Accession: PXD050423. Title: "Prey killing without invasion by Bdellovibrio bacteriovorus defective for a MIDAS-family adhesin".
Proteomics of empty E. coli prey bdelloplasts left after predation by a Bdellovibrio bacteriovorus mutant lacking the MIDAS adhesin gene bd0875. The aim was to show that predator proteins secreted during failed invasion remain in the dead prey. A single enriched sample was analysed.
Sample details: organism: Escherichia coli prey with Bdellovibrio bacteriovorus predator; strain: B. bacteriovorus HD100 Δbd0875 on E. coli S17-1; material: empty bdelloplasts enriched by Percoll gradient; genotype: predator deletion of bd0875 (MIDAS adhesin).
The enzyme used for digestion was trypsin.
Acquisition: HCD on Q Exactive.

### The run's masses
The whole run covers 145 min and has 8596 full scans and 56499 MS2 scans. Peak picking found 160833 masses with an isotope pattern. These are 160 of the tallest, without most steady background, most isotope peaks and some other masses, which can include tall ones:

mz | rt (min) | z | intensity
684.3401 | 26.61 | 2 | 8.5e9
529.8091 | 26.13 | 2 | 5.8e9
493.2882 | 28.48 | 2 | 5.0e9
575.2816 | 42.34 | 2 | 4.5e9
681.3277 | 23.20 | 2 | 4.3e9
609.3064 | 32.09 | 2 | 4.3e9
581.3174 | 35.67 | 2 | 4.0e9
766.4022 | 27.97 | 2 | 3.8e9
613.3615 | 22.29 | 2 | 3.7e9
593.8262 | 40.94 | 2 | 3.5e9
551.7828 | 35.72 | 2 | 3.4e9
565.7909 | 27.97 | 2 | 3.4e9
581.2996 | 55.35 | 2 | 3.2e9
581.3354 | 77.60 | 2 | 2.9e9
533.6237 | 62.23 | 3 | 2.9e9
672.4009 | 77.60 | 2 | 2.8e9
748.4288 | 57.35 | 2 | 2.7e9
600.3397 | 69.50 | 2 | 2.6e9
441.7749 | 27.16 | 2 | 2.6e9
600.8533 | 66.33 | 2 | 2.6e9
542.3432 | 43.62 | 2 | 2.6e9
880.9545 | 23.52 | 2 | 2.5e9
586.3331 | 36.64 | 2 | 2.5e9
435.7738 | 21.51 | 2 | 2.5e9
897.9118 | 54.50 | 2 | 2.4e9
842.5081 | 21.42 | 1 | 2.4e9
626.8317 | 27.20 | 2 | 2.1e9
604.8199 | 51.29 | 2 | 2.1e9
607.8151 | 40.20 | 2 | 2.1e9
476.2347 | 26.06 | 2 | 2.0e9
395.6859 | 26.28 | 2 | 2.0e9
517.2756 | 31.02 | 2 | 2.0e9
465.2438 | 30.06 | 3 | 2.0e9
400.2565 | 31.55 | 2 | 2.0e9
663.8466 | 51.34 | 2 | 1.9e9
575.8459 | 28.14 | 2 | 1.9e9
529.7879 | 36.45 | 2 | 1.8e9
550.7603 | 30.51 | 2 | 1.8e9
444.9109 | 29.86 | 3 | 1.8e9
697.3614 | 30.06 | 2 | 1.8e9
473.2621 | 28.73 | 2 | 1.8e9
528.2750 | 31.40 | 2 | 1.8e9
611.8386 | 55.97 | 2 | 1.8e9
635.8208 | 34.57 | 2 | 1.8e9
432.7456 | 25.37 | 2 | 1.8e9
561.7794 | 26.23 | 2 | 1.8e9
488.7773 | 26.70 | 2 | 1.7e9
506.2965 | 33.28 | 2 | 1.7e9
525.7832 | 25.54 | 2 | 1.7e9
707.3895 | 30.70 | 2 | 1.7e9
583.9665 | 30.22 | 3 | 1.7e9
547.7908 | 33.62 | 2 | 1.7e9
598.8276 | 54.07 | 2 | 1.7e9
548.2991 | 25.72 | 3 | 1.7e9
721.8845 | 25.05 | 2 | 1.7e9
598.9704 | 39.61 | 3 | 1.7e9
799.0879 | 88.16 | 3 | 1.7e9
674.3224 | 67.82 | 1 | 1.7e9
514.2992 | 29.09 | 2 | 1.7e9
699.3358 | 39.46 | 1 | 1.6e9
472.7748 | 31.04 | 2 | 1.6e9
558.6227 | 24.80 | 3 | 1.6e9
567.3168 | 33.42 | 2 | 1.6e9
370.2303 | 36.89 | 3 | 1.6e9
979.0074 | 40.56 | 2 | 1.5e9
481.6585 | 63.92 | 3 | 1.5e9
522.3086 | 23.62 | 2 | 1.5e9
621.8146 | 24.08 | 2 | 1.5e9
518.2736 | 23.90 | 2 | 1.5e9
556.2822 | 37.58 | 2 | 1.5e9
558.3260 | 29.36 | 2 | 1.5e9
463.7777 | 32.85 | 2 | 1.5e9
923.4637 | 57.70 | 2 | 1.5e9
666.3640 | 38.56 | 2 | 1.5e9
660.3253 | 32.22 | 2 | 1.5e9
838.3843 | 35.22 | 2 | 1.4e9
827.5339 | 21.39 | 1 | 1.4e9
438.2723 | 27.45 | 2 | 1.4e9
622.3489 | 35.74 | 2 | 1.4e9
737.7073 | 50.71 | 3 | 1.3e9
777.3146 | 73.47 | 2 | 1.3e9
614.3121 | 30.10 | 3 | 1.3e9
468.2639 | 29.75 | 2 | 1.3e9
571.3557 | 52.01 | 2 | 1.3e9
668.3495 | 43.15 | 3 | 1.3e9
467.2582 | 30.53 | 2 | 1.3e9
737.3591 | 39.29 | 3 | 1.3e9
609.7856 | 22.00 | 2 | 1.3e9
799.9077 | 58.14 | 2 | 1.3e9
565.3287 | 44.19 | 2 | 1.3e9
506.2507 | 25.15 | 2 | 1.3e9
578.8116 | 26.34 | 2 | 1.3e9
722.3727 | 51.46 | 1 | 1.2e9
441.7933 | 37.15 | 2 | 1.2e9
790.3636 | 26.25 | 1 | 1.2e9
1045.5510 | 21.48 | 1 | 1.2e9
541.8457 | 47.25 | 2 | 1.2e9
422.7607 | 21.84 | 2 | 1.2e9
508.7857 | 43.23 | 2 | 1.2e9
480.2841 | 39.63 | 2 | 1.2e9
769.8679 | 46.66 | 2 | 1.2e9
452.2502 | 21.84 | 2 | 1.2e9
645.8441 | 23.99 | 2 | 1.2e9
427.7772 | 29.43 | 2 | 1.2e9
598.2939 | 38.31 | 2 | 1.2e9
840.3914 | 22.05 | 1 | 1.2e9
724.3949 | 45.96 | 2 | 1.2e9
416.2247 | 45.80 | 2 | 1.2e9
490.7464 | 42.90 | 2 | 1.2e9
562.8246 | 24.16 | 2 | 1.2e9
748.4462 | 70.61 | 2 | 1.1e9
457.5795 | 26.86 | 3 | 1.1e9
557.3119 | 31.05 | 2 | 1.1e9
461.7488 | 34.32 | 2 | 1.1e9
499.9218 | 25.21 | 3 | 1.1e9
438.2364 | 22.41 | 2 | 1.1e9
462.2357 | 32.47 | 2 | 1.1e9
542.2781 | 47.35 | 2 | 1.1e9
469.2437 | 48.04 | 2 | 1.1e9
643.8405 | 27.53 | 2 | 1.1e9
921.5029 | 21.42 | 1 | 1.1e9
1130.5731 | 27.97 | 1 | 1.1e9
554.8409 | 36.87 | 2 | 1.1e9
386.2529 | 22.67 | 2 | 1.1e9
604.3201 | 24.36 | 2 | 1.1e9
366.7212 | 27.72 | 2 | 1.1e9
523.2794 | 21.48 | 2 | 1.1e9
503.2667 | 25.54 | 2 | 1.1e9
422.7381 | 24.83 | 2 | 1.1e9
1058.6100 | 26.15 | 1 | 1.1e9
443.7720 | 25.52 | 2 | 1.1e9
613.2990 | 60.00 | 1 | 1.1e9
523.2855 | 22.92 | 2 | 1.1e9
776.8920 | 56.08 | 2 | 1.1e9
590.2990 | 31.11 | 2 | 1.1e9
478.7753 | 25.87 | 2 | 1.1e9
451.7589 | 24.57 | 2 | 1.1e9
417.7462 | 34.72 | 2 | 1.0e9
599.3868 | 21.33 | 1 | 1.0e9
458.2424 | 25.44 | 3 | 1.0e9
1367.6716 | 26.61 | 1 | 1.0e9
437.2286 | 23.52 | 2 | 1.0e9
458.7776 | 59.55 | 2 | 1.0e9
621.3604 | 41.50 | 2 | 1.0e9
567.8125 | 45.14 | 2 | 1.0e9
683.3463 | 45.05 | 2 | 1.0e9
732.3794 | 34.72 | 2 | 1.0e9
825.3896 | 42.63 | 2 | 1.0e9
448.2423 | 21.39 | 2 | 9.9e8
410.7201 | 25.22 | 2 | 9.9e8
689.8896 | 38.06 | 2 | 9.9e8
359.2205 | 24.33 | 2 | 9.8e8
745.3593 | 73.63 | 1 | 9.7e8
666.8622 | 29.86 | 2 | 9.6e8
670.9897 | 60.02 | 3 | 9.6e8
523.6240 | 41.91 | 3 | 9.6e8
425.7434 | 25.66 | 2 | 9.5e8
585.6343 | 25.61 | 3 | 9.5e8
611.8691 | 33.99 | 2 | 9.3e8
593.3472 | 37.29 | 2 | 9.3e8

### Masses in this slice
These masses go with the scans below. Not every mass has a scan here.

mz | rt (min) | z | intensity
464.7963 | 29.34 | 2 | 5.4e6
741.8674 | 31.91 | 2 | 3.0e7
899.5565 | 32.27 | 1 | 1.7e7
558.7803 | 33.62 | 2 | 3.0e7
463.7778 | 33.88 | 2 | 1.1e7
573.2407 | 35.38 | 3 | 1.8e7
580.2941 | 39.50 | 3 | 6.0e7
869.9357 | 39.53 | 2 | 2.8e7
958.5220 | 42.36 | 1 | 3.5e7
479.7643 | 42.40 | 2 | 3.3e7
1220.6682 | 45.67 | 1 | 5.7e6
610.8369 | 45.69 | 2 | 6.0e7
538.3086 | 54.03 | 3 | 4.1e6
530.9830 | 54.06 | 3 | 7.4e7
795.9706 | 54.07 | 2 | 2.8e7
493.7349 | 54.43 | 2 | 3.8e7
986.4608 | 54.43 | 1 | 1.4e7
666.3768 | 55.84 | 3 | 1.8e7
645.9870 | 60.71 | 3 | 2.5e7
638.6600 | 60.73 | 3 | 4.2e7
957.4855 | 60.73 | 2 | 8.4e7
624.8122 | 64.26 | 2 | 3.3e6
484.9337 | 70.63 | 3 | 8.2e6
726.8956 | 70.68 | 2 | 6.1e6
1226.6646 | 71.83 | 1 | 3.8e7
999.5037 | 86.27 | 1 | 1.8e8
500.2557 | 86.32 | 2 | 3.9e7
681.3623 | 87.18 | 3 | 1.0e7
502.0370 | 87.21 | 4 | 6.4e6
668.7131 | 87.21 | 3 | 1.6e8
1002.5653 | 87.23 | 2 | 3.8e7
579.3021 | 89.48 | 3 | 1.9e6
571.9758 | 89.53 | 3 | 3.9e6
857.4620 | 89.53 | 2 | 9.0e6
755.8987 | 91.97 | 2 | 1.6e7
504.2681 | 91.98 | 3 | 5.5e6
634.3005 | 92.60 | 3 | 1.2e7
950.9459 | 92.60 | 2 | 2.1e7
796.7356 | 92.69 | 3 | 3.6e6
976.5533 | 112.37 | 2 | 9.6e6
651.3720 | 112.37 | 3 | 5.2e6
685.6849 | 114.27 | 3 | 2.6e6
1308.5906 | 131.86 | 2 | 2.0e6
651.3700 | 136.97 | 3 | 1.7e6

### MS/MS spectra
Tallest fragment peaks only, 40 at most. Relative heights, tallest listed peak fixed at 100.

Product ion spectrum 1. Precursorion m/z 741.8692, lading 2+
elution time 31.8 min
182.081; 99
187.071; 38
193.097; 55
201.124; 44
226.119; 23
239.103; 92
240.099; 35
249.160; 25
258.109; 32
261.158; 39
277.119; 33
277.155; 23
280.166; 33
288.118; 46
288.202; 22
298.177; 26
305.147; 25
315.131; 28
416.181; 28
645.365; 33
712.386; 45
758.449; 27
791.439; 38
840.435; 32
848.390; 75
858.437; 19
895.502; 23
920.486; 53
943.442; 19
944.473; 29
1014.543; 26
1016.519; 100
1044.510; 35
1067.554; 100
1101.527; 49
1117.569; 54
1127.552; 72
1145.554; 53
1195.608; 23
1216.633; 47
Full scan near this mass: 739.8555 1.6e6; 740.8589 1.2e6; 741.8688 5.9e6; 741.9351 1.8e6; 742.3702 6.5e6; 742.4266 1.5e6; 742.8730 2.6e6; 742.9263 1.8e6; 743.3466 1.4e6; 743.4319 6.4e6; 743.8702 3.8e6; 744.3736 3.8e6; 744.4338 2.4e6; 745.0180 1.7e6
Hits:
- TGEQFERPVTVGY, very strong, 99%
Peaks accounted for: 1067.554 -> y9 | 1016.519 -> a9 | 182.081 -> y1 | 239.103 -> y2 | 848.390 -> b7 | 1127.552 -> b10-18 | 1117.569 -> a10 | 1145.554 -> b10 | 920.486 -> y8 | 288.118 -> b3 | 201.124 -> internal VT | 187.071 -> internal GE | 791.439 -> y7 | 1044.510 -> b9 | 240.099 -> internal EQ-18 | 277.119 -> internal FE | 280.166 -> internal PVT-18 | 258.109 -> internal EQ | 416.181 -> b4 | 315.131 -> internal GEQ | 298.177 -> internal PVT | 1195.608 -> y10

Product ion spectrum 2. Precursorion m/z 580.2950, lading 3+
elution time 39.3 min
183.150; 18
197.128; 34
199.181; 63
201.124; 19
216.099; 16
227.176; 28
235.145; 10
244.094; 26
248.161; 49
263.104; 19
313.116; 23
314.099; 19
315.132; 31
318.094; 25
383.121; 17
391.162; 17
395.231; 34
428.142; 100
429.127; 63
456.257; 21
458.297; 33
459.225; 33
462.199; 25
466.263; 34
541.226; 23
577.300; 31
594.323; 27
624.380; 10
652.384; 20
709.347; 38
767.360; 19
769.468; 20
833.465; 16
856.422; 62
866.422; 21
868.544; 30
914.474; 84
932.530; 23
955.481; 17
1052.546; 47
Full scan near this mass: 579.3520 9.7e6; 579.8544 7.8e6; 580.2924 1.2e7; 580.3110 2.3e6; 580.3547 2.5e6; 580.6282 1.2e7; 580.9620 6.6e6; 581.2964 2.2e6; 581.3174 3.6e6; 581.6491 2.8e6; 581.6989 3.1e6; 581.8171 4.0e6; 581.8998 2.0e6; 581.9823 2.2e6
Hits:
- QSDDLKPVFDQAFTK, very strong, 99%
Peaks accounted for: 428.142 -> b4-18 | 429.127 -> b4-17 | 856.422 -> y7 | 248.161 -> y2 | 1052.546 -> y9 | 709.347 -> y6 | 197.128 -> internal PV | 466.263 -> y4 | 395.231 -> y3 | 459.225 -> internal PVFD | 315.132 -> internal DQA | 577.300 -> y5-17 | 594.323 -> y5 | 244.094 -> internal DQ | 462.199 -> internal FDQA | 318.094 -> internal SDD | 541.226 -> b5-18 | 313.116 -> b3-18 | 866.422 -> b8-17 | 767.360 -> b7-17 | 314.099 -> b3-17 | 263.104 -> internal FD | 391.162 -> internal FDQ | 955.481 -> y8 | 216.099 -> b2

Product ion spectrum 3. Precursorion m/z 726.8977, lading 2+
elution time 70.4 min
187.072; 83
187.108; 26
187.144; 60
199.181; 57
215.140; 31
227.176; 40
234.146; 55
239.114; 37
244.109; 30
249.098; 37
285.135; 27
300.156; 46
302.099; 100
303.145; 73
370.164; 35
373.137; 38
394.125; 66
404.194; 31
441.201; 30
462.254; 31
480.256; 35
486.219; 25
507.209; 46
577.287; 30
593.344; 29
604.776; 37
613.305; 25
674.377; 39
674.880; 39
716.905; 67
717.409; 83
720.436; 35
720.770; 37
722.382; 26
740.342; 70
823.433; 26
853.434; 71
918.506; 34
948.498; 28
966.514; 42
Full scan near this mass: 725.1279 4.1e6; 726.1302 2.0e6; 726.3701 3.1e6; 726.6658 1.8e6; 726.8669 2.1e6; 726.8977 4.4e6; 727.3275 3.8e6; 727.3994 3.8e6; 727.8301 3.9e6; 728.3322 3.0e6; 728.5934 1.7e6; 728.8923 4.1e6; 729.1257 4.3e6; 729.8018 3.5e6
Hits:
- TLQHIETLITHF, very strong, 99%
Peaks accounted for: 303.145 -> y2 | 187.144 -> a2 | 480.256 -> b4 | 918.506 -> b8-18 | 404.194 -> y3 | 215.140 -> b2 | 593.344 -> b5 | 285.135 -> y2-18 | 823.433 -> b7 | 722.382 -> b6

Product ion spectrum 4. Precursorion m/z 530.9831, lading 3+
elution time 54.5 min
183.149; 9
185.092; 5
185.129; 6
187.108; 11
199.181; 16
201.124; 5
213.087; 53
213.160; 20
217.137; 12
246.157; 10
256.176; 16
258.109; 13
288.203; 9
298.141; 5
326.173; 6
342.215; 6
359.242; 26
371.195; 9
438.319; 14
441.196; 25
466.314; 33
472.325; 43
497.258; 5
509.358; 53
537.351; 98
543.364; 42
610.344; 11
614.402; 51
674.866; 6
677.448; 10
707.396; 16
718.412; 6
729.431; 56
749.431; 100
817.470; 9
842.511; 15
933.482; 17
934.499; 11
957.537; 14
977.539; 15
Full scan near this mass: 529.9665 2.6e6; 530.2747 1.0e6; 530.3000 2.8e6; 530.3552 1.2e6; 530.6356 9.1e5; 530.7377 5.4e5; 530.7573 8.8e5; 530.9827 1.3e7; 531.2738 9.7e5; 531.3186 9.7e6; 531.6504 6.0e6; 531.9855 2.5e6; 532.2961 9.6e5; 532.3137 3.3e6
Hits:
- RVPLAPDIDAAIIAR, very strong, 99%
Peaks accounted for: 749.431 -> b7 | 537.351 -> b5 | 729.431 -> y7 | 509.358 -> a5 | 213.087 -> internal PD | 614.402 -> y6 | 472.325 -> y4 | 543.364 -> y5 | 466.314 -> b4 | 359.242 -> y3 | 441.196 -> internal PDID | 256.176 -> b2 | 977.539 -> b9 | 842.511 -> y8 | 438.319 -> a4 | 957.537 -> y9 | 258.109 -> internal DAA | 246.157 -> y2 | 371.195 -> internal IDAA | 342.215 -> y3-17 | 326.173 -> internal PDI | 185.129 -> internal LA | 185.092 -> internal PD-28

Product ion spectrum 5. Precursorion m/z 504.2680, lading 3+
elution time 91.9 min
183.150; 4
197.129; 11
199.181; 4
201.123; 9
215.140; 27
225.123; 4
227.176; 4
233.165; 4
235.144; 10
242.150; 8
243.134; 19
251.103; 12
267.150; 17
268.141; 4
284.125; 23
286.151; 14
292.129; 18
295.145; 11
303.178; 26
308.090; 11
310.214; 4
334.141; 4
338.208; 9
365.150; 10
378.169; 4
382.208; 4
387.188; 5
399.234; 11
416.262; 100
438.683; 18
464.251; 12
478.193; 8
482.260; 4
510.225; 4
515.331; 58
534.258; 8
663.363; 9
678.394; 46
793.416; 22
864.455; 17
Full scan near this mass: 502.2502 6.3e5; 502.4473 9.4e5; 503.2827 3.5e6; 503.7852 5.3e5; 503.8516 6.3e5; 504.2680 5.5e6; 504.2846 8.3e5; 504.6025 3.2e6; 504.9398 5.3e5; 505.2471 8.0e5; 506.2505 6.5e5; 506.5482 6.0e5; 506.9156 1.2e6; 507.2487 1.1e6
Hits:
- ELISGFADYVLQR, very strong, 99%
Peaks accounted for: 416.262 -> y3 | 515.331 -> y4 | 678.394 -> y5 | 215.140 -> a2 | 303.178 -> y2 | 793.416 -> y6 | 243.134 -> b2 | 292.129 -> internal SGF | 864.455 -> y7 | 286.151 -> y2-17 | 399.234 -> y3-17 | 338.208 -> b3-18 | 201.123 -> internal IS | 242.150 -> internal LQ | 227.176 -> internal LI | 225.123 -> b2-18 | 482.260 -> b5-18 | 378.169 -> internal DYV | 334.141 -> internal FAD | 199.181 -> internal LI-28

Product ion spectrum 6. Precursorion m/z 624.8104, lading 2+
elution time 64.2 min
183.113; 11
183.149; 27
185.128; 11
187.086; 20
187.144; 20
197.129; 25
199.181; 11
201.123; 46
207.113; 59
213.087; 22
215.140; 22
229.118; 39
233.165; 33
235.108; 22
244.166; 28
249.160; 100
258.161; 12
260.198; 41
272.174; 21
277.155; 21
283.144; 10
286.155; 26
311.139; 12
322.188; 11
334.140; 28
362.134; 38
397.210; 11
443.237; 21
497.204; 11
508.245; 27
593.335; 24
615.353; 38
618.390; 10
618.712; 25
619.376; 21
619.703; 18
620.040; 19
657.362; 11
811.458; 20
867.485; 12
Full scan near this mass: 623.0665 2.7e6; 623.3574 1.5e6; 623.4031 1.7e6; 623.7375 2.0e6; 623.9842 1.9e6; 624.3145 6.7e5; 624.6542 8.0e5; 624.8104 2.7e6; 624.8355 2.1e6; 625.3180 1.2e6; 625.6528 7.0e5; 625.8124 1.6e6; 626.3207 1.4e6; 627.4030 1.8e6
Hits:
- YLDTYFADLK, strong, 90%
Peaks accounted for: 249.160 -> a2 | 260.198 -> y2 | 593.335 -> y5 | 277.155 -> b2

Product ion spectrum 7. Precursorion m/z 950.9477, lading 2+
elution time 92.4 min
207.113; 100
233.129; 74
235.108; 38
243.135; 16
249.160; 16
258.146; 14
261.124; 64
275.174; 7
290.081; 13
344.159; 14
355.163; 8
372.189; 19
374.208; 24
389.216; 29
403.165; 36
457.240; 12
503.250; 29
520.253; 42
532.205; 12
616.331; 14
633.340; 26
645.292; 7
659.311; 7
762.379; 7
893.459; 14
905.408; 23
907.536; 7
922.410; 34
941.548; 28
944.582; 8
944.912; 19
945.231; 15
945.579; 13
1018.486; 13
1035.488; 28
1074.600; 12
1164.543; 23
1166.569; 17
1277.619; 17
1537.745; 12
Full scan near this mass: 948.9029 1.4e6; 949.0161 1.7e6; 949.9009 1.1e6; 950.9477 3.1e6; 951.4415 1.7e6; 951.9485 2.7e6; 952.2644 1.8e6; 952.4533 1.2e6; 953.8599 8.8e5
Hits:
- AYEPYLELC[Carbamidomethyl]EIMNQK, very strong, 99%
Peaks accounted for: 207.113 -> a2 | 233.129 -> internal PY-28 | 261.124 -> internal PY | 520.253 -> y4 | 235.108 -> b2 | 403.165 -> internal ELC[Carbamidomethyl] | 922.410 -> y7 | 503.250 -> internal EPYL | 389.216 -> y3 | 1035.488 -> y8 | 633.340 -> y5 | 374.208 -> internal PYL | 1164.543 -> y9 | 372.189 -> y3-17 | 1277.619 -> y10 | 243.135 -> internal LE | 258.146 -> y2-17 | 616.331 -> internal PYLEL | 290.081 -> internal C[Carbamidomethyl]E | 1018.486 -> y8-17 | 1537.745 -> y12 | 532.205 -> internal ELC[Carbamidomethyl]E | 762.379 -> y6 | 275.174 -> y2

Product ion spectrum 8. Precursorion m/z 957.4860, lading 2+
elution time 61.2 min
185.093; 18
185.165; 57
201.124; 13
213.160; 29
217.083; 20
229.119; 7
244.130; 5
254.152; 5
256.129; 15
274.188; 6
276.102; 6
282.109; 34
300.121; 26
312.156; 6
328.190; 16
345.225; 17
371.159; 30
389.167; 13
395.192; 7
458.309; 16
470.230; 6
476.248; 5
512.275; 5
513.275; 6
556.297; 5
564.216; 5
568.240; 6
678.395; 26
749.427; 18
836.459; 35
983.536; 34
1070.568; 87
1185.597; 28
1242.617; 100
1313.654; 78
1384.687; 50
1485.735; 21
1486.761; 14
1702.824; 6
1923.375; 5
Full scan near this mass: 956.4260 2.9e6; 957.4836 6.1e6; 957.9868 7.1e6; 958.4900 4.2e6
Hits:
- VIDTTAAGDSFSAGYLAVR, very strong, 99%
Peaks accounted for: 1242.617 -> y12 | 1070.568 -> y10 | 1313.654 -> y13 | 185.165 -> a2 | 1384.687 -> y14 | 836.459 -> y8 | 983.536 -> y9 | 213.160 -> b2 | 1185.597 -> y11 | 678.395 -> y6 | 1485.735 -> y15 | 217.083 -> internal DT | 749.427 -> y7 | 345.225 -> y3 | 458.309 -> y4 | 328.190 -> b3 | 389.167 -> internal DTTA | 201.124 -> internal ID-28 | 229.119 -> internal ID | 274.188 -> y2 | 244.130 -> internal TAA | 512.275 -> b5-18

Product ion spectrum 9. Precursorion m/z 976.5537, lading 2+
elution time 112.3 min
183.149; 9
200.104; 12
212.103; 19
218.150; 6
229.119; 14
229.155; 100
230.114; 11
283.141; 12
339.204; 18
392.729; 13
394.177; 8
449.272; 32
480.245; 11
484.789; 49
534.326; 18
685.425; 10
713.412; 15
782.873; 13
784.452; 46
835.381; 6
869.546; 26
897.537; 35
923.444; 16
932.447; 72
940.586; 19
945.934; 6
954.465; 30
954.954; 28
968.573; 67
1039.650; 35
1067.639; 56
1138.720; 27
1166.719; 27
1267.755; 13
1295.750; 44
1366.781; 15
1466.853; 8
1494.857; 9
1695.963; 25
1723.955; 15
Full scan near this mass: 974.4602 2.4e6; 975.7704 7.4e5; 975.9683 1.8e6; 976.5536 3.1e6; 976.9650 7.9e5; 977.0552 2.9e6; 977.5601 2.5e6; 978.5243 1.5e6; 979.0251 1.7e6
Hits:
- RIVNMVALAVVEAQTQPL, very strong, 99%
Peaks accounted for: 229.155 -> y2 | 968.573 -> b9 | 1067.639 -> b10 | 484.789 -> b9(2+) | 784.452 -> b7 | 1295.750 -> b12 | 897.537 -> b8 | 1039.650 -> a10 | 1138.720 -> a11 | 1166.719 -> b11 | 869.546 -> a8 | 1695.963 -> a16 | 212.103 -> internal QT-18 | 339.204 -> y3-18 | 534.326 -> b10(2+) | 1366.781 -> b13 | 1723.955 -> b16 | 713.412 -> b6 | 229.119 -> internal VE | 1267.755 -> a12 | 200.104 -> internal AQ | 230.114 -> internal QT | 1494.857 -> b14 | 1466.853 -> a14

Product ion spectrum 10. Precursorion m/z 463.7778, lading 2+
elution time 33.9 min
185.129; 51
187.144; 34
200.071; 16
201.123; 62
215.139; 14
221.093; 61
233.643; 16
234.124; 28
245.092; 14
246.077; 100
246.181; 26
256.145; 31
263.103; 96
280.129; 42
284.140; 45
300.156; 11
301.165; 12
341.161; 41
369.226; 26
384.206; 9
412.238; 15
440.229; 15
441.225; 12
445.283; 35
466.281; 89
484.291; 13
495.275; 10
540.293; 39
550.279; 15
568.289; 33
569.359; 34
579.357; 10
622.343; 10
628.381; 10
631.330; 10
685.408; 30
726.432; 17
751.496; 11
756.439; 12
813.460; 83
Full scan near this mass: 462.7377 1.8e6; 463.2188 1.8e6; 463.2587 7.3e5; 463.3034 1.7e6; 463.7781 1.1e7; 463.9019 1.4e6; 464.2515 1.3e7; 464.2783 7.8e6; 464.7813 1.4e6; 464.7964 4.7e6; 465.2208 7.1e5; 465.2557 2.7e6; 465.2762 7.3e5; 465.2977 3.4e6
Hits:
- IGAGPWVVK, strong, 90%
Peaks accounted for: 813.460 -> y8 | 685.408 -> y6 | 246.181 -> y2 | 756.439 -> y7 | 628.381 -> y5

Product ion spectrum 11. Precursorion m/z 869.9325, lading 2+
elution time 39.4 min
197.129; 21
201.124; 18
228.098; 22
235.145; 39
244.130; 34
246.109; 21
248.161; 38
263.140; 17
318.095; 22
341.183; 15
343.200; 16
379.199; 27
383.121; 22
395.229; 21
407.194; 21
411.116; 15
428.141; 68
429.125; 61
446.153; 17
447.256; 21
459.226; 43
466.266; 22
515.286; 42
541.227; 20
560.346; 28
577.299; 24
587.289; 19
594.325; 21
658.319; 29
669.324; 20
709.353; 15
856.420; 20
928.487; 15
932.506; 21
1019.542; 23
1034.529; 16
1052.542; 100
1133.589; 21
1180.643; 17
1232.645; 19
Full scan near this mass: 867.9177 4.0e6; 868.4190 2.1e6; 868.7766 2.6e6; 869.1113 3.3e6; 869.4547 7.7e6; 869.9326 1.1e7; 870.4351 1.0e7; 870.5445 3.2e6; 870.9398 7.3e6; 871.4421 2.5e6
Same neutral mass as scan 2, at another charge and at about the same time. Shared peaks include that scan's y2, y3, y4, y5, y6, y7 and y9.
Hits:
- QSDDLKPVFDQAFTK, strong, 90%
Peaks accounted for: 1052.542 -> y9 | 428.141 -> b4-18 | 429.125 -> b4-17 | 459.226 -> internal PVFD | 248.161 -> y2 | 658.319 -> internal PVFDQA | 577.299 -> y5-17 | 318.095 -> internal SDD | 466.266 -> y4 | 594.325 -> y5 | 197.129 -> internal PV | 395.229 -> y3 | 856.420 -> y7 | 541.227 -> b5-18 | 669.324 -> b6-18 | 446.153 -> b4 | 1180.643 -> y10 | 1034.529 -> y9-18 | 709.353 -> y6
Probable second peptide in the scan: VYSGVVNSGDTVLNSVK, charge 2, m/z 869.46; its peaks: 263.140 -> b2 | 407.194 -> b4 | 447.256 -> y4 | 932.506 -> y9 | 1019.542 -> y10 | 1133.589 -> y11 | 1232.645 -> y12

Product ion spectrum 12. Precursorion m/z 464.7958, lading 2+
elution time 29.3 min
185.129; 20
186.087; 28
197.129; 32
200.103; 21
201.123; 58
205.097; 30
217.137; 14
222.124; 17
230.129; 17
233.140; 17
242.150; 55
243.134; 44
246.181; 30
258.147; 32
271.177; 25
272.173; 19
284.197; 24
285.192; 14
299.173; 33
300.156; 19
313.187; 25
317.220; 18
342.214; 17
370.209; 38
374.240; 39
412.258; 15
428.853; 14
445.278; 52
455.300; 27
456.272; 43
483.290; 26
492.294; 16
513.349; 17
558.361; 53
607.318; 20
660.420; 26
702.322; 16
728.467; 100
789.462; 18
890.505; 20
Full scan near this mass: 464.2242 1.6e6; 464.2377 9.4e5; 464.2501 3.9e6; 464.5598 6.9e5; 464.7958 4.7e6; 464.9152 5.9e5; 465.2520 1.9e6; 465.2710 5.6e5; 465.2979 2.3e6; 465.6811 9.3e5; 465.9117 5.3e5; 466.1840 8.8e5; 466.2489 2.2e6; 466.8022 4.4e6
Hits:
- SIGIIAGAVK, very strong, 99%
Peaks accounted for: 728.467 -> y8 | 201.123 -> b2 | 242.150 -> internal IAG | 558.361 -> y6 | 445.278 -> y5 | 374.240 -> y4 | 299.173 -> internal AGAV | 258.147 -> b3 | 246.181 -> y2 | 313.187 -> internal IAGA | 284.197 -> internal IGI | 200.103 -> internal AGA | 317.220 -> y3

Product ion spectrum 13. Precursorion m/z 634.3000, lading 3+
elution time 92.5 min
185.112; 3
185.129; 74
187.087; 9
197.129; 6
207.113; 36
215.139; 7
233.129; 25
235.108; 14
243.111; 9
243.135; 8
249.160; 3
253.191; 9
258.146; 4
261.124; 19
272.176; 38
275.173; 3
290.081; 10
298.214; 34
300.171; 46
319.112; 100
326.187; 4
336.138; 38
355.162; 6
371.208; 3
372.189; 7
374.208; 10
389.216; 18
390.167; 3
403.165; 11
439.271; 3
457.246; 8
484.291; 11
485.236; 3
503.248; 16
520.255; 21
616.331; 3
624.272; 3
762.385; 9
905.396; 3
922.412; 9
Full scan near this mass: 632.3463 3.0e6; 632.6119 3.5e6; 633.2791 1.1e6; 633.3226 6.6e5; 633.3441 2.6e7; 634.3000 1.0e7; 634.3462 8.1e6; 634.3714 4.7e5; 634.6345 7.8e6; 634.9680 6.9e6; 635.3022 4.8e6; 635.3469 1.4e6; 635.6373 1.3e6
Same neutral mass as scan 7, in a different charge state and at about the same time. Recurring here: scan 7's b2, y2, y3, y4, y6 and y7.
Hits:
- AYEPYLELC[Carbamidomethyl]EIMNQK, very strong, 99%
Peaks accounted for: 207.113 -> a2 | 520.255 -> y4 | 389.216 -> y3 | 235.108 -> b2 | 922.412 -> y7 | 762.385 -> y6 | 372.189 -> y3-17 | 258.146 -> y2-17 | 371.208 -> y3-18 | 275.173 -> y2 | 905.396 -> y7-17 | 624.272 -> b5

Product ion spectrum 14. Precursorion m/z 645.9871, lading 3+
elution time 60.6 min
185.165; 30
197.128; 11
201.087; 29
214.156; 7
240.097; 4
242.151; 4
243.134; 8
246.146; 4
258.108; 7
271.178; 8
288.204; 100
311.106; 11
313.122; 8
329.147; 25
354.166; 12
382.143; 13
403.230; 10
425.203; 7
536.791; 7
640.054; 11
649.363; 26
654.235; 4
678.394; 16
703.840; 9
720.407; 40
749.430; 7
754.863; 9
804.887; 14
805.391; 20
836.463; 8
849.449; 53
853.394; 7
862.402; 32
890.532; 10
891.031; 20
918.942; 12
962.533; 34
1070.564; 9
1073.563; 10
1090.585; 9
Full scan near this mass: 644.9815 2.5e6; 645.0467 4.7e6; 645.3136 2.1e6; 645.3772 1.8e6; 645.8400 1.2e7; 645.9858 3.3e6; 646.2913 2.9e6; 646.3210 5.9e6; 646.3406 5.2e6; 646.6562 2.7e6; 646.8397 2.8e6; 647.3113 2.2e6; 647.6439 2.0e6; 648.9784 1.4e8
Hits:
- VIDTTAAGDSFSAGYLAVR with a sodium ion in place of a proton (+21.982 Da) (unlocalised), weak, 40%
Peaks accounted for: 862.402 -> y17(2+) | 185.165 -> a2 | 805.391 -> y16(2+)+i | 678.394 -> y6 | 804.887 -> y16(2+) | 918.942 -> y18(2+) | 703.840 -> y14(2+) | 1070.564 -> y10 | 836.463 -> y8 | 853.394 -> y17-18(2+) | 749.430 -> y7

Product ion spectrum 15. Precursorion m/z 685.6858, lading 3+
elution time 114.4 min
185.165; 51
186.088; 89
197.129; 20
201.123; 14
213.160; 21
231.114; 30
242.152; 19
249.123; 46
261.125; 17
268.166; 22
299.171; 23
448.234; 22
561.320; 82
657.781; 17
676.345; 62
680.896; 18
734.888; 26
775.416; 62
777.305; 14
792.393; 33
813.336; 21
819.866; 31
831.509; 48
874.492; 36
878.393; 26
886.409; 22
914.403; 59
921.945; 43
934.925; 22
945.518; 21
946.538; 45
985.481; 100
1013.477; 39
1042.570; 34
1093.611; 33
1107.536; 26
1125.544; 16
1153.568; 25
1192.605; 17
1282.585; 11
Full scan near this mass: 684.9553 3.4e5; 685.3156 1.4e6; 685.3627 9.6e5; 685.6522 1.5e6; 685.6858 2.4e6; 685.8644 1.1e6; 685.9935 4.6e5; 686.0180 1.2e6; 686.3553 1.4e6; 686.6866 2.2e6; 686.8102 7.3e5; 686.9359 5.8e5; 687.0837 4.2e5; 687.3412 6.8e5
Hits:
- VLMQDFTGVPAVVDLAAMR plus a sodium ion in place of a proton (+21.982 Da), site not determined, strong, 90%
Peaks accounted for: 985.481 -> a9 | 561.320 -> y5 | 676.345 -> y6 | 775.416 -> y7 | 914.403 -> b8 | 185.165 -> a2 | 249.123 -> internal FT | 921.945 -> y17(2+) | 1013.477 -> b9 | 874.492 -> y8 | 1042.570 -> y10 | 792.393 -> y15(2+) | 231.114 -> internal FT-18 | 268.166 -> internal VPA | 886.409 -> a8 | 448.234 -> y4 | 945.518 -> y9 | 213.160 -> b2 | 197.129 -> internal VP

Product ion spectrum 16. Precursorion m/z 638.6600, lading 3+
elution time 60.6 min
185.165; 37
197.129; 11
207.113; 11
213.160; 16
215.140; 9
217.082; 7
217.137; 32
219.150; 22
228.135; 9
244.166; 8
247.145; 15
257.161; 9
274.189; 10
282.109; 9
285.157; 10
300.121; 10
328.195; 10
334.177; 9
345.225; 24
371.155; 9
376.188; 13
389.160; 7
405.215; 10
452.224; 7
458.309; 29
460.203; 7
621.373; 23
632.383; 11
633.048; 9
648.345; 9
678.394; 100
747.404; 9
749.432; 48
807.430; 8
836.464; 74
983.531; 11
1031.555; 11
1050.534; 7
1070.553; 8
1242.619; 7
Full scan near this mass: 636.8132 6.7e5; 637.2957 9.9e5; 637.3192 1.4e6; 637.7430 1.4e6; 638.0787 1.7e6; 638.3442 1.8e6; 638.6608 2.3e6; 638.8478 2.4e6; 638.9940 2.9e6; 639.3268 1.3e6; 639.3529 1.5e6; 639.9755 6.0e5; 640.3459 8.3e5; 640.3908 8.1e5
Same neutral mass as scan 8, at another charge. The peaks in common include scan 8's y2, y3, y4, y6, y7, y8, y9 and y12.
Hits:
- VIDTTAAGDSFSAGYLAVR, very strong, 99%
Peaks accounted for: 678.394 -> y6 | 836.464 -> y8 | 749.432 -> y7 | 185.165 -> a2 | 458.309 -> y4 | 345.225 -> y3 | 621.373 -> y5 | 213.160 -> b2 | 983.531 -> y9 | 328.195 -> y3-17 | 405.215 -> internal AGYL | 274.189 -> y2 | 334.177 -> internal GYL | 257.161 -> y2-17 | 217.082 -> internal DT | 1242.619 -> y12

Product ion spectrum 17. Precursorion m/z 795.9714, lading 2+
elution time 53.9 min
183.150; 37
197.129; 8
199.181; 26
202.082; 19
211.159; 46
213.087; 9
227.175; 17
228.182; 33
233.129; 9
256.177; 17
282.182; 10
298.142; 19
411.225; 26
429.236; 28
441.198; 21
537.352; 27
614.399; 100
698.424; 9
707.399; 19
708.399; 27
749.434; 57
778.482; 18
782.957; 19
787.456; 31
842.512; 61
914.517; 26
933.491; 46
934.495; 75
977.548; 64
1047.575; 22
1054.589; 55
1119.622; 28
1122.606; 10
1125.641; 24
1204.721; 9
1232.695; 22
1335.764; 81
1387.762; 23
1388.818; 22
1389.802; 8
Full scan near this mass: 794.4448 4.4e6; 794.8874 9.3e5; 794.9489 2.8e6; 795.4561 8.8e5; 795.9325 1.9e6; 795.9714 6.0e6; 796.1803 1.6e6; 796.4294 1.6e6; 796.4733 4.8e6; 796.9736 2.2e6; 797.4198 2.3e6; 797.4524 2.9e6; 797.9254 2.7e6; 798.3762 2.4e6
Same neutral mass as scan 4, at another charge. The peaks in common include scan 4's b2, b5, b7, b9, y6 and y8.
Hits:
- RVPLAPDIDAAIIAR, very strong, 98%
Peaks accounted for: 614.399 -> y6 | 1335.764 -> y13 | 977.548 -> b9 | 842.512 -> y8 | 749.434 -> b7 | 1054.589 -> y10 | 228.182 -> a2 | 787.456 -> precursor-17(2+) | 1119.622 -> b11 | 537.352 -> b5 | 199.181 -> internal II-28 | 1125.641 -> y11 | 1232.695 -> b12 | 441.198 -> internal PDID | 227.175 -> internal II | 256.177 -> b2 | 282.182 -> internal PLA | 213.087 -> internal PD | 197.129 -> internal VP

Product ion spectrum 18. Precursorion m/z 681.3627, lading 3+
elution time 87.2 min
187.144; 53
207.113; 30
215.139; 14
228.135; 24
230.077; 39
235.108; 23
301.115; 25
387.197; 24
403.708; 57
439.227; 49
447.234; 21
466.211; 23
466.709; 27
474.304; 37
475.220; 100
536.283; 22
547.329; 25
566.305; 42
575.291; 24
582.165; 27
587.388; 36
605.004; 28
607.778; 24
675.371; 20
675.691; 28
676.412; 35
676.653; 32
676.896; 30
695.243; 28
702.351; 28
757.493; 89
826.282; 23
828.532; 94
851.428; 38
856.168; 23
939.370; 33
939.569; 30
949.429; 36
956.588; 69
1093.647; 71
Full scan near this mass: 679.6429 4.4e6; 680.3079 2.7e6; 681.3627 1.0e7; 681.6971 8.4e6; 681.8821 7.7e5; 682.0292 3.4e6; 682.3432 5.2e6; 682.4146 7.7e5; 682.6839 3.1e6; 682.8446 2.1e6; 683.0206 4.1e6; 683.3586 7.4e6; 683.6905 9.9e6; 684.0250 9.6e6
Hits:
- NDAAVLLVDHQAGLLSLVR with a calcium ion in place of two protons (+37.947 Da); the site is not settled, weak, 40%
Peaks accounted for: 828.532 -> y8 | 757.493 -> y7 | 1093.647 -> y10 | 956.588 -> y9 | 230.077 -> b2 | 474.304 -> y4 | 949.429 -> b9 | 587.388 -> y5 | 939.569 -> y9-17 | 605.004 -> y17(3+) | 675.691 -> precursor-17(3+) | 547.329 -> y10(2+) | 301.115 -> b3 | 607.778 -> b11(2+)

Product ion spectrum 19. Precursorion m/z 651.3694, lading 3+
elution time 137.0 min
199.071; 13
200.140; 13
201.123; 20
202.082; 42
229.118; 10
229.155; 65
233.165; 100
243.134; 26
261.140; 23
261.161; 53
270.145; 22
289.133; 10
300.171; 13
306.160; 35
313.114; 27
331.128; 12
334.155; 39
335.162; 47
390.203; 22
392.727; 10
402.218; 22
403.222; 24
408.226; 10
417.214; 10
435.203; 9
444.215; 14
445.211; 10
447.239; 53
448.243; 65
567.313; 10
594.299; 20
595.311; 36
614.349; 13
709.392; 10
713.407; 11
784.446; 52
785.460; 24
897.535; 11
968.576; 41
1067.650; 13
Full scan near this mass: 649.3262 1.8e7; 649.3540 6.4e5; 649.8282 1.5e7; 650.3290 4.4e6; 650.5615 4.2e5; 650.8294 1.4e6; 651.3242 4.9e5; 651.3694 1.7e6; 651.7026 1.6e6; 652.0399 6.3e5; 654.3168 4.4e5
The same neutral mass as scan 9, in a different charge state, but 25 min later. The peaks in common include that scan's b6, b7, b8, b9, b10 and y2.
Hits:
- RIVNMVALAVVEAQTQPL, strong, 90%
Peaks accounted for: 229.155 -> y2 | 784.446 -> b7 | 968.576 -> b9 | 1067.650 -> b10 | 614.349 -> b5 | 897.535 -> b8 | 713.407 -> b6 | 392.727 -> b7(2+)

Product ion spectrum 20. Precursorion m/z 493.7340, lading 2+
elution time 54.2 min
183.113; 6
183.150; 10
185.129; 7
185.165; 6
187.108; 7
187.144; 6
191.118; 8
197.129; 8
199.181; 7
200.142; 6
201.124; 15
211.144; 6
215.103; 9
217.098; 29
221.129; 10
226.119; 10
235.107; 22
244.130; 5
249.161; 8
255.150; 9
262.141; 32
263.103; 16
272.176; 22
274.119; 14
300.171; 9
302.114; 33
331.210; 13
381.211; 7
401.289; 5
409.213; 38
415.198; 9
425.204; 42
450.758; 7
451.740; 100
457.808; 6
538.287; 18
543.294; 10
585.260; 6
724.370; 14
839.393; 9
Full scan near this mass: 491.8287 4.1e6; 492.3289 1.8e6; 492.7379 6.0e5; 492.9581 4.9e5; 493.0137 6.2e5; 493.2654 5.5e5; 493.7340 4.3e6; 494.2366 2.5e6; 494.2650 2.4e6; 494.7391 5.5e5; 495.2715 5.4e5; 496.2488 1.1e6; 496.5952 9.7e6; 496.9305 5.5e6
Hits:
- FDWLYDK, very strong, 99%
Peaks accounted for: 425.204 -> y3 | 262.141 -> y2 | 235.107 -> a2 | 538.287 -> y4 | 263.103 -> b2 | 724.370 -> y5 | 415.198 -> internal DWL | 839.393 -> y6 | 244.130 -> y2-18

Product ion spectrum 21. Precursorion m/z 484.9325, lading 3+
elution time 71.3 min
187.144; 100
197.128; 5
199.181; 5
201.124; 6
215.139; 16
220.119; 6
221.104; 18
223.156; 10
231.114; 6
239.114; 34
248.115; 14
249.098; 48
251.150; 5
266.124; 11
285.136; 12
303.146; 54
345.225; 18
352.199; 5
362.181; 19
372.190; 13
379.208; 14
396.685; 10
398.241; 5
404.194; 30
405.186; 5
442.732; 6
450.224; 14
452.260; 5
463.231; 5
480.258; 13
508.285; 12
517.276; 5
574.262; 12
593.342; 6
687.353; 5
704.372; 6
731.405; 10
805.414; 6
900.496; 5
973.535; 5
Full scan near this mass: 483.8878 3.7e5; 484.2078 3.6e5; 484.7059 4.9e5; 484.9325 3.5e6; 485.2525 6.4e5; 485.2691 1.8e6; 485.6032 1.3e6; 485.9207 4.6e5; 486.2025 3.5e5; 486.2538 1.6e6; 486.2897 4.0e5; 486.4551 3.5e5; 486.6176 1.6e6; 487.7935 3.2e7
The same neutral mass as scan 3, at another charge. Recurring here: that scan's b2, b4, b5, y2 and y3.
Hits:
- TLQHIETLITHF, very strong, 99%
Peaks accounted for: 187.144 -> a2 | 303.146 -> y2 | 239.114 -> internal TH | 404.194 -> y3 | 221.104 -> internal TH-18 | 215.139 -> b2 | 379.208 -> internal LQH | 480.258 -> b4 | 285.136 -> y2-18 | 266.124 -> internal QH | 223.156 -> internal HI-28 | 731.405 -> y6 | 704.372 -> b6-18 | 593.342 -> b5 | 463.231 -> b4-17 | 352.199 -> internal ITH | 251.150 -> internal HI | 973.535 -> y8 | 452.260 -> a4 | 197.128 -> b2-18 | 517.276 -> y4

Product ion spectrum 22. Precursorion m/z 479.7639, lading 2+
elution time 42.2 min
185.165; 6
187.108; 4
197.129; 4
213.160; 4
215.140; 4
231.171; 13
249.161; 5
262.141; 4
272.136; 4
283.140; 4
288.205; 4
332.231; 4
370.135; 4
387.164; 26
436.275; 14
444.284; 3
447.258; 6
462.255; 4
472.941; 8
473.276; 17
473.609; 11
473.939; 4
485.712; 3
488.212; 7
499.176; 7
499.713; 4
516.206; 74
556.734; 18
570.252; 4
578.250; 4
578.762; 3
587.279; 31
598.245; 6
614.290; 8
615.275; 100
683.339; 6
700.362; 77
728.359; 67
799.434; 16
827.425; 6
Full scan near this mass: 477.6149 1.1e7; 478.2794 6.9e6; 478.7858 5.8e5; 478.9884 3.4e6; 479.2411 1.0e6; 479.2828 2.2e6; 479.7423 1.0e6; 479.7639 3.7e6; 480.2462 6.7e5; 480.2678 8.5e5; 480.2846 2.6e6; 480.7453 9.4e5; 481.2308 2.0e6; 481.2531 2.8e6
Hits:
- RDDEVIVL, very strong, 99%
Peaks accounted for: 615.275 -> b5 | 700.362 -> a6 | 516.206 -> b4 | 728.359 -> b6 | 587.279 -> a5 | 387.164 -> b3 | 799.434 -> a7 | 231.171 -> y2 | 499.176 -> b4-17 | 488.212 -> a4 | 827.425 -> b7 | 598.245 -> b5-17 | 213.160 -> y2-18 | 272.136 -> b2 | 370.135 -> b3-17

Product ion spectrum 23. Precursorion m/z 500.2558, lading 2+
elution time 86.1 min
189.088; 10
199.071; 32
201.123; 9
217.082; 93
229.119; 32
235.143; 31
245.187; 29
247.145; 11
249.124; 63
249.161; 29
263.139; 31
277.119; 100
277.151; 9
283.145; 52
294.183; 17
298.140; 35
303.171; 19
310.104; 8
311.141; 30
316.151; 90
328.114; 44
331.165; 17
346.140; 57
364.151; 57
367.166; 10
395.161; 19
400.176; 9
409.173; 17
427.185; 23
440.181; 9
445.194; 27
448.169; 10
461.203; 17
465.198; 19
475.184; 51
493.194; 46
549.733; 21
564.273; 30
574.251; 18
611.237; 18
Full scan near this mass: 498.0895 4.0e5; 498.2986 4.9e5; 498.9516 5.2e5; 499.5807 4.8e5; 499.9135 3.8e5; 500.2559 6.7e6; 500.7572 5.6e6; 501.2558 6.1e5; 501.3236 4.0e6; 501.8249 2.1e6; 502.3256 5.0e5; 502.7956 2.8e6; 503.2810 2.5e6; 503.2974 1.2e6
Hits:
- FESEVYIL, strong, 95%
Peaks accounted for: 277.119 -> b2 | 316.151 -> internal SEV | 249.124 -> a2 | 346.140 -> b3-18 | 364.151 -> b3 | 475.184 -> b4-18 | 493.194 -> b4 | 298.140 -> internal SEV-18 | 245.187 -> y2 | 445.194 -> internal ESEV | 465.198 -> a4 | 574.251 -> b5-18

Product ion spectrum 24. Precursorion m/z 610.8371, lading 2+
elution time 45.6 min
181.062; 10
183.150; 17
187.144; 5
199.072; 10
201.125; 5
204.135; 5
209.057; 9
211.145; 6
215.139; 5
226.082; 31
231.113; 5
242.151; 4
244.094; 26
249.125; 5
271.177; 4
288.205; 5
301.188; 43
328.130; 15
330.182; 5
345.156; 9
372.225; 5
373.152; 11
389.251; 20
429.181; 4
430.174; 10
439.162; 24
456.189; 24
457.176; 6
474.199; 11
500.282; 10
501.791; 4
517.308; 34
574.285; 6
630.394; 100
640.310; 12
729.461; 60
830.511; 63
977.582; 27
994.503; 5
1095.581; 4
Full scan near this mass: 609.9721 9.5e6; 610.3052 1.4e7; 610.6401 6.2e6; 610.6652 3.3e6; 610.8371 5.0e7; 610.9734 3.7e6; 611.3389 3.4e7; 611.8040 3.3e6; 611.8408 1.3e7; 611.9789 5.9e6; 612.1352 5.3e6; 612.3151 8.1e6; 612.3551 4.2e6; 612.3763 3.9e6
Hits:
- ENFTVLQTIR, very strong, 99%
Peaks accounted for: 630.394 -> y5 | 830.511 -> y7 | 729.461 -> y6 | 517.308 -> y4 | 226.082 -> b2-18 | 977.582 -> y8 | 244.094 -> b2 | 389.251 -> y3 | 373.152 -> b3-18 | 474.199 -> b4-18 | 500.282 -> y4-17 | 372.225 -> y3-17 | 288.205 -> y2 | 249.125 -> internal FT | 201.125 -> internal TV | 231.113 -> internal FT-18 | 215.139 -> internal TI | 187.144 -> internal TI-28 | 242.151 -> internal LQ | 271.177 -> y2-17

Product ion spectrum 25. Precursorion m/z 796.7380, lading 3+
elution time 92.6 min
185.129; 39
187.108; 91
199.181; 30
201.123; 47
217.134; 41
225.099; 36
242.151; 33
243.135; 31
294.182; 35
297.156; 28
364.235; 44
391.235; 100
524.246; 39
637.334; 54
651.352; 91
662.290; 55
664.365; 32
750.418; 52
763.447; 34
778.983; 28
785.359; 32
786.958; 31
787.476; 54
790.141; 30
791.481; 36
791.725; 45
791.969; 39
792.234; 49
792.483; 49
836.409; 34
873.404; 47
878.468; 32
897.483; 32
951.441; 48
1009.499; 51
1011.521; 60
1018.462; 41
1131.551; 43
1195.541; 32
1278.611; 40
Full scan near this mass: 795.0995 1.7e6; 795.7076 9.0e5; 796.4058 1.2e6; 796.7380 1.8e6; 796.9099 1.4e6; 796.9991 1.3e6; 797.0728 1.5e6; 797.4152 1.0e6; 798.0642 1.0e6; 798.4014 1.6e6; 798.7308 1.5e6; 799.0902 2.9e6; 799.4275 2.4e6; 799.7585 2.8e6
Hits:
- LIHSGELFNVFLDDHPYPFK, very strong, 99%
Peaks accounted for: 391.235 -> y3 | 651.352 -> y5 | 1011.521 -> b9 | 637.334 -> b6 | 750.418 -> b7 | 364.235 -> b3 | 1131.551 -> y9 | 217.134 -> b4-18(2+) | 1018.462 -> y8 | 1278.611 -> y10 | 294.182 -> y2 | 897.483 -> b8 | 199.181 -> a2

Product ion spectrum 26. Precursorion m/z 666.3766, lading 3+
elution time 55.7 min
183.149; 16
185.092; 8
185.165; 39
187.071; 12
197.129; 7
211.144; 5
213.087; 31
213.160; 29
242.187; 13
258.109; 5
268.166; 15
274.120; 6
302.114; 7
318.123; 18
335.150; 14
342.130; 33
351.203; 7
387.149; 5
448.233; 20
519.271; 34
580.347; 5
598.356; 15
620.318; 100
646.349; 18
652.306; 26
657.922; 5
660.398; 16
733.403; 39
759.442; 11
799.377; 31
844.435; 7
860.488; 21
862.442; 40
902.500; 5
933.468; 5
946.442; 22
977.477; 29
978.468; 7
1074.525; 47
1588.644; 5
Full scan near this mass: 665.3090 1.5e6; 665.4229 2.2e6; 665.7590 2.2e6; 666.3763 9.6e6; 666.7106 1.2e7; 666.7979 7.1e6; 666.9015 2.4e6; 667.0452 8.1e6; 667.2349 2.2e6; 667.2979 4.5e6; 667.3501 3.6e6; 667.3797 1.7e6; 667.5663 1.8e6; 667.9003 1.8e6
Hits:
- LVLKPLGTTPDEITAIC[Carbamidomethyl]R, very strong, 99%
Peaks accounted for: 620.318 -> y5 | 1074.525 -> y9 | 862.442 -> y7 | 185.165 -> a2 | 733.403 -> y6 | 519.271 -> y4 | 342.130 -> internal PDE | 213.087 -> internal PD | 213.160 -> b2 | 977.477 -> y8 | 448.233 -> y3 | 318.123 -> y2-17 | 183.149 -> internal PL-28 | 268.166 -> internal PLG | 335.150 -> y2 | 242.187 -> internal LK | 185.092 -> internal PD-28 | 844.435 -> y7-18 | 274.120 -> internal IC[Carbamidomethyl] | 211.144 -> internal PL

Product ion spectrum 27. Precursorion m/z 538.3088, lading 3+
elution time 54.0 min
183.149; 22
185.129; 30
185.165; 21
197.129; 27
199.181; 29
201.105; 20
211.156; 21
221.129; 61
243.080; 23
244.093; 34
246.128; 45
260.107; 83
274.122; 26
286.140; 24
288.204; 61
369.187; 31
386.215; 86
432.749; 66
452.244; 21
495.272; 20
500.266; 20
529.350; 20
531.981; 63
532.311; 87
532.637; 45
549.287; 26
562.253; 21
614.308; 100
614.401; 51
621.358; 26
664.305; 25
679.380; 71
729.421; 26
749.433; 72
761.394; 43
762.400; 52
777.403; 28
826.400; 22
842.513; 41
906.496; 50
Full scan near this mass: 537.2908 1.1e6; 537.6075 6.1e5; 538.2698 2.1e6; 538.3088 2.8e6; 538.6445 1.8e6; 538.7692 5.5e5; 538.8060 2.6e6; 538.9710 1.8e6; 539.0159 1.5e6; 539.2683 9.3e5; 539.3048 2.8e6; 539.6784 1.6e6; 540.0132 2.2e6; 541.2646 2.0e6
Hits:
- RVPLAPDIDAAIIAR with a sodium ion in place of a proton (+21.982 Da); the site is not settled, weak, 40%
Peaks accounted for: 532.311 -> precursor-18(3+) | 386.215 -> b7(2+) | 679.380 -> y13(2+) | 614.401 -> y6 | 532.637 -> precursor-17(3+) | 842.513 -> y8 | 729.421 -> y7 | 500.266 -> b9(2+)

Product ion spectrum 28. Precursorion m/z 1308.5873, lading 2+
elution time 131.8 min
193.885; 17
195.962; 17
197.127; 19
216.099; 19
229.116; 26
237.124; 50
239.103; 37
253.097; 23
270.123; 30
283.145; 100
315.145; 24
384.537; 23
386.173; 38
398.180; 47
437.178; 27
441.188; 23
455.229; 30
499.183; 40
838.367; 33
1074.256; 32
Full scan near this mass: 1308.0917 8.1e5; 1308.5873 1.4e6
Hits: no reliable match

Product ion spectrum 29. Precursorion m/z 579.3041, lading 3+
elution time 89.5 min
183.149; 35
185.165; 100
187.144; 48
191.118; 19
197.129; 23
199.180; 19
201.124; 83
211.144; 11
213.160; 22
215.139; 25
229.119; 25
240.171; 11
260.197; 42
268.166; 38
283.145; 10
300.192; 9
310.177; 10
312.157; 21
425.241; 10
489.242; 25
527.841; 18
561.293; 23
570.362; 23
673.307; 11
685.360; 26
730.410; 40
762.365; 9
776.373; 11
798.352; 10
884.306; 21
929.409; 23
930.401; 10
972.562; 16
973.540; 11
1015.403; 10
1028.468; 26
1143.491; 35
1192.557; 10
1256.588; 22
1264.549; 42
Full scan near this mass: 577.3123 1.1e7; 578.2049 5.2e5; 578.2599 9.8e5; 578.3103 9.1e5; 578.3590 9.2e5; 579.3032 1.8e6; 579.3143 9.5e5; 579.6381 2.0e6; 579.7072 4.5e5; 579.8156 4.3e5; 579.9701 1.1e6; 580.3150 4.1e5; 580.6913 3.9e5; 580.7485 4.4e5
Hits:
- LVGPLIDVMGSAGEDLK and a sodium ion in place of a proton (+21.982 Da), position not fixed by the fragments, weak, 40%
Peaks accounted for: 185.165 -> a2 | 260.197 -> y2 | 268.166 -> internal GPL | 1143.491 -> y11 | 1028.468 -> y10 | 929.409 -> y9 | 1256.588 -> y12 | 213.160 -> b2 | 798.352 -> y8 | 762.365 -> y15(2+)

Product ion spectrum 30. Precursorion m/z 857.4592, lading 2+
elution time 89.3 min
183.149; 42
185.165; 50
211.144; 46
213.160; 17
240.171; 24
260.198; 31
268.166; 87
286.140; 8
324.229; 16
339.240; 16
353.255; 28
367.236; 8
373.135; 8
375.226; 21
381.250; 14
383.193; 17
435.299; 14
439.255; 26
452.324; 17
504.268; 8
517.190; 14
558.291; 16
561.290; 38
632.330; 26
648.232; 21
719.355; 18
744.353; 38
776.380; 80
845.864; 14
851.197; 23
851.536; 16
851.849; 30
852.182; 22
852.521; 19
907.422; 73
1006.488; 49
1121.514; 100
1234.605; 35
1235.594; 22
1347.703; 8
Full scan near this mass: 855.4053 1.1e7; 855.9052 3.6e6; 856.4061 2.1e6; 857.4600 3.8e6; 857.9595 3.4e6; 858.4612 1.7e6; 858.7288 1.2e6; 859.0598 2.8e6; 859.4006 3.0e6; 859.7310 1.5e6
Hits:
- LVGPLIDVMGSAGEDLK, very strong, 99%
Peaks accounted for: 1121.514 -> y11 | 268.166 -> internal GPL | 776.380 -> y8 | 907.422 -> y9 | 185.165 -> a2 | 1006.488 -> y10 | 211.144 -> internal PL | 183.149 -> internal PL-28 | 561.290 -> y5 | 1234.605 -> y12 | 260.198 -> y2 | 439.255 -> internal PLID | 632.330 -> y6 | 375.226 -> y3 | 719.355 -> y7 | 213.160 -> b2 | 324.229 -> internal PLI | 339.240 -> a4 | 381.250 -> internal GPLI | 504.268 -> y4 | 367.236 -> b4 | 373.135 -> internal AGED | 1347.703 -> y13

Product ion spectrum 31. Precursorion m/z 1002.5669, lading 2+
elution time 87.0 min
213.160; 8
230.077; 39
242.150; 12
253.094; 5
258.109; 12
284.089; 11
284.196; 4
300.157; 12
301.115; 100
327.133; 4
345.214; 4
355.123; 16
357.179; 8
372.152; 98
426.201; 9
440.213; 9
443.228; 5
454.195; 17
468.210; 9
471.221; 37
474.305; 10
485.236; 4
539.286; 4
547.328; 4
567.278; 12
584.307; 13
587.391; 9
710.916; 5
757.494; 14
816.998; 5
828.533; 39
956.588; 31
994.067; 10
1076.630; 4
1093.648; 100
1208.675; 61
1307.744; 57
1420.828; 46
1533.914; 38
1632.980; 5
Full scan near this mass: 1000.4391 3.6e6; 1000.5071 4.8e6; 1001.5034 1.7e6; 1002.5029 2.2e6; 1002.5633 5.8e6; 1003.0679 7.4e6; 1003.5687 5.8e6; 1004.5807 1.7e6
Hits:
- NDAAVLLVDHQAGLLSLVR, very strong, 99%
Peaks accounted for: 301.115 -> b3 | 1093.648 -> y10 | 372.152 -> b4 | 1208.675 -> y11 | 1307.744 -> y12 | 1420.828 -> y13 | 828.533 -> y8 | 230.077 -> b2 | 1533.914 -> y14 | 471.221 -> b5 | 956.588 -> y9 | 454.195 -> b5-17 | 355.123 -> b4-17 | 757.494 -> y7 | 584.307 -> b6 | 242.150 -> internal AAV | 567.278 -> b6-17 | 258.109 -> internal DAA | 284.089 -> b3-17 | 474.305 -> y4 | 587.391 -> y5 | 213.160 -> internal VL | 357.179 -> internal DAAV | 1632.980 -> y15 | 710.916 -> y13(2+) | 253.094 -> internal DH | 443.228 -> a5 | 816.998 -> y15(2+) | 547.328 -> y10(2+) | 284.196 -> internal AVL | 1076.630 -> y10-17

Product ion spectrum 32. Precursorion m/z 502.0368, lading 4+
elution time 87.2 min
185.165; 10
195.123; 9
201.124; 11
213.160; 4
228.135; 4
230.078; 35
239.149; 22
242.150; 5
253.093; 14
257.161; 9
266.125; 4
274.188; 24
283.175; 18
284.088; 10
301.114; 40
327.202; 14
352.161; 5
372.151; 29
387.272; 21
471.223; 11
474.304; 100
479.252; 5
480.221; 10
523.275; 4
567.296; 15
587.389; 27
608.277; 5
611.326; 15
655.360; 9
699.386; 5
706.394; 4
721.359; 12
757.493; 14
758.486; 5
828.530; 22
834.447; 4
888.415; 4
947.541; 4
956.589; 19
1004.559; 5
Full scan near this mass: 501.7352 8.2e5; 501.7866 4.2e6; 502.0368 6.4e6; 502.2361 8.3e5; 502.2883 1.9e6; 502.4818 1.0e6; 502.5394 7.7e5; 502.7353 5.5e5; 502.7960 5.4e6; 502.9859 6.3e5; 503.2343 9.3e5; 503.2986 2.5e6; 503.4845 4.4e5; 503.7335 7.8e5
Hits:
- NDAAVLLVDHQAGLLSLVR at M+1, very strong, 99%
Peaks accounted for: 474.304 -> y4 | 301.114 -> b3 | 230.078 -> b2 | 372.151 -> b4 | 587.389 -> y5 | 274.188 -> y2 | 828.530 -> y8 | 387.272 -> y3 | 956.589 -> y9 | 757.493 -> y7 | 253.093 -> internal DH | 201.124 -> internal LS | 471.223 -> b5 | 480.221 -> internal VDHQ | 185.165 -> internal VL-28 | 284.088 -> b3-17 | 257.161 -> y2-17 | 242.150 -> internal AAV | 352.161 -> internal VDH | 266.125 -> internal HQ | 213.160 -> internal VL

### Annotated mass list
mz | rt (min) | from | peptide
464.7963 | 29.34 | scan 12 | SIGIIAGAVK
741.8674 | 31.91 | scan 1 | TGEQFERPVTVGY
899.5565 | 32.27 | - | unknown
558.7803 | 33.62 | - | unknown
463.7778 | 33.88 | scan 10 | IGAGPWVVK
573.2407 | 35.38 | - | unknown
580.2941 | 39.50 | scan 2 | QSDDLKPVFDQAFTK
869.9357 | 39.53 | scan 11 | QSDDLKPVFDQAFTK
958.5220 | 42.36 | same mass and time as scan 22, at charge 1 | RDDEVIVL
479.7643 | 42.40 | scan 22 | RDDEVIVL
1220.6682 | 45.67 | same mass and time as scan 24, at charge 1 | ENFTVLQTIR
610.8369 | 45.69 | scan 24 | ENFTVLQTIR
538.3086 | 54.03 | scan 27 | RVPLAPDIDAAIIAR + a sodium ion in place of a proton (+21.982 Da) (site open) (only a guess)
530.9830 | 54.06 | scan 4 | RVPLAPDIDAAIIAR
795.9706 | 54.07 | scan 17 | RVPLAPDIDAAIIAR
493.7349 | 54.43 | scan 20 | FDWLYDK
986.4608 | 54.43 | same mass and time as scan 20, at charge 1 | FDWLYDK
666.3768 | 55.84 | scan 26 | LVLKPLGTTPDEITAIC[Carbamidomethyl]R
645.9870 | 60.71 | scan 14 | VIDTTAAGDSFSAGYLAVR with a sodium ion in place of a proton (+21.982 Da); the site is not settled (only a guess)
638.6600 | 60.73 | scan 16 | VIDTTAAGDSFSAGYLAVR
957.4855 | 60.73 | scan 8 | VIDTTAAGDSFSAGYLAVR
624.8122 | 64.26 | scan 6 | YLDTYFADLK
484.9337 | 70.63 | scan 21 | TLQHIETLITHF
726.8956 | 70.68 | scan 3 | TLQHIETLITHF
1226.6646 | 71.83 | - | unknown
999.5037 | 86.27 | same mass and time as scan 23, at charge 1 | FESEVYIL
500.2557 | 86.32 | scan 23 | FESEVYIL
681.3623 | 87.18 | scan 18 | NDAAVLLVDHQAGLLSLVR, carrying a calcium ion in place of two protons (+37.947 Da) at an undetermined site (only a guess)
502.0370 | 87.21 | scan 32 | NDAAVLLVDHQAGLLSLVR at M+1
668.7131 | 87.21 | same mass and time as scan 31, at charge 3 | NDAAVLLVDHQAGLLSLVR
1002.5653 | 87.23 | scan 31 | NDAAVLLVDHQAGLLSLVR
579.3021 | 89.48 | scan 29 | LVGPLIDVMGSAGEDLK and a sodium ion in place of a proton (+21.982 Da), position not fixed by the fragments (only a guess)
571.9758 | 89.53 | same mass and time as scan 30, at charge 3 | LVGPLIDVMGSAGEDLK
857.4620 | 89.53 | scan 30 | LVGPLIDVMGSAGEDLK
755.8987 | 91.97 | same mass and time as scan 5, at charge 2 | ELISGFADYVLQR
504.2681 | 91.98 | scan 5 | ELISGFADYVLQR
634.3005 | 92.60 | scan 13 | AYEPYLELC[Carbamidomethyl]EIMNQK
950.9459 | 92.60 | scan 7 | AYEPYLELC[Carbamidomethyl]EIMNQK
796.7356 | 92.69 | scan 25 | LIHSGELFNVFLDDHPYPFK
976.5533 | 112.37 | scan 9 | RIVNMVALAVVEAQTQPL
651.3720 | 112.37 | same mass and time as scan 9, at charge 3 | RIVNMVALAVVEAQTQPL
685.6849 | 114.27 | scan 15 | VLMQDFTGVPAVVDLAAMR with a sodium ion in place of a proton (+21.982 Da); the site is not settled
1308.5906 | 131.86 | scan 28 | unknown
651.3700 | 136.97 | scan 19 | RIVNMVALAVVEAQTQPL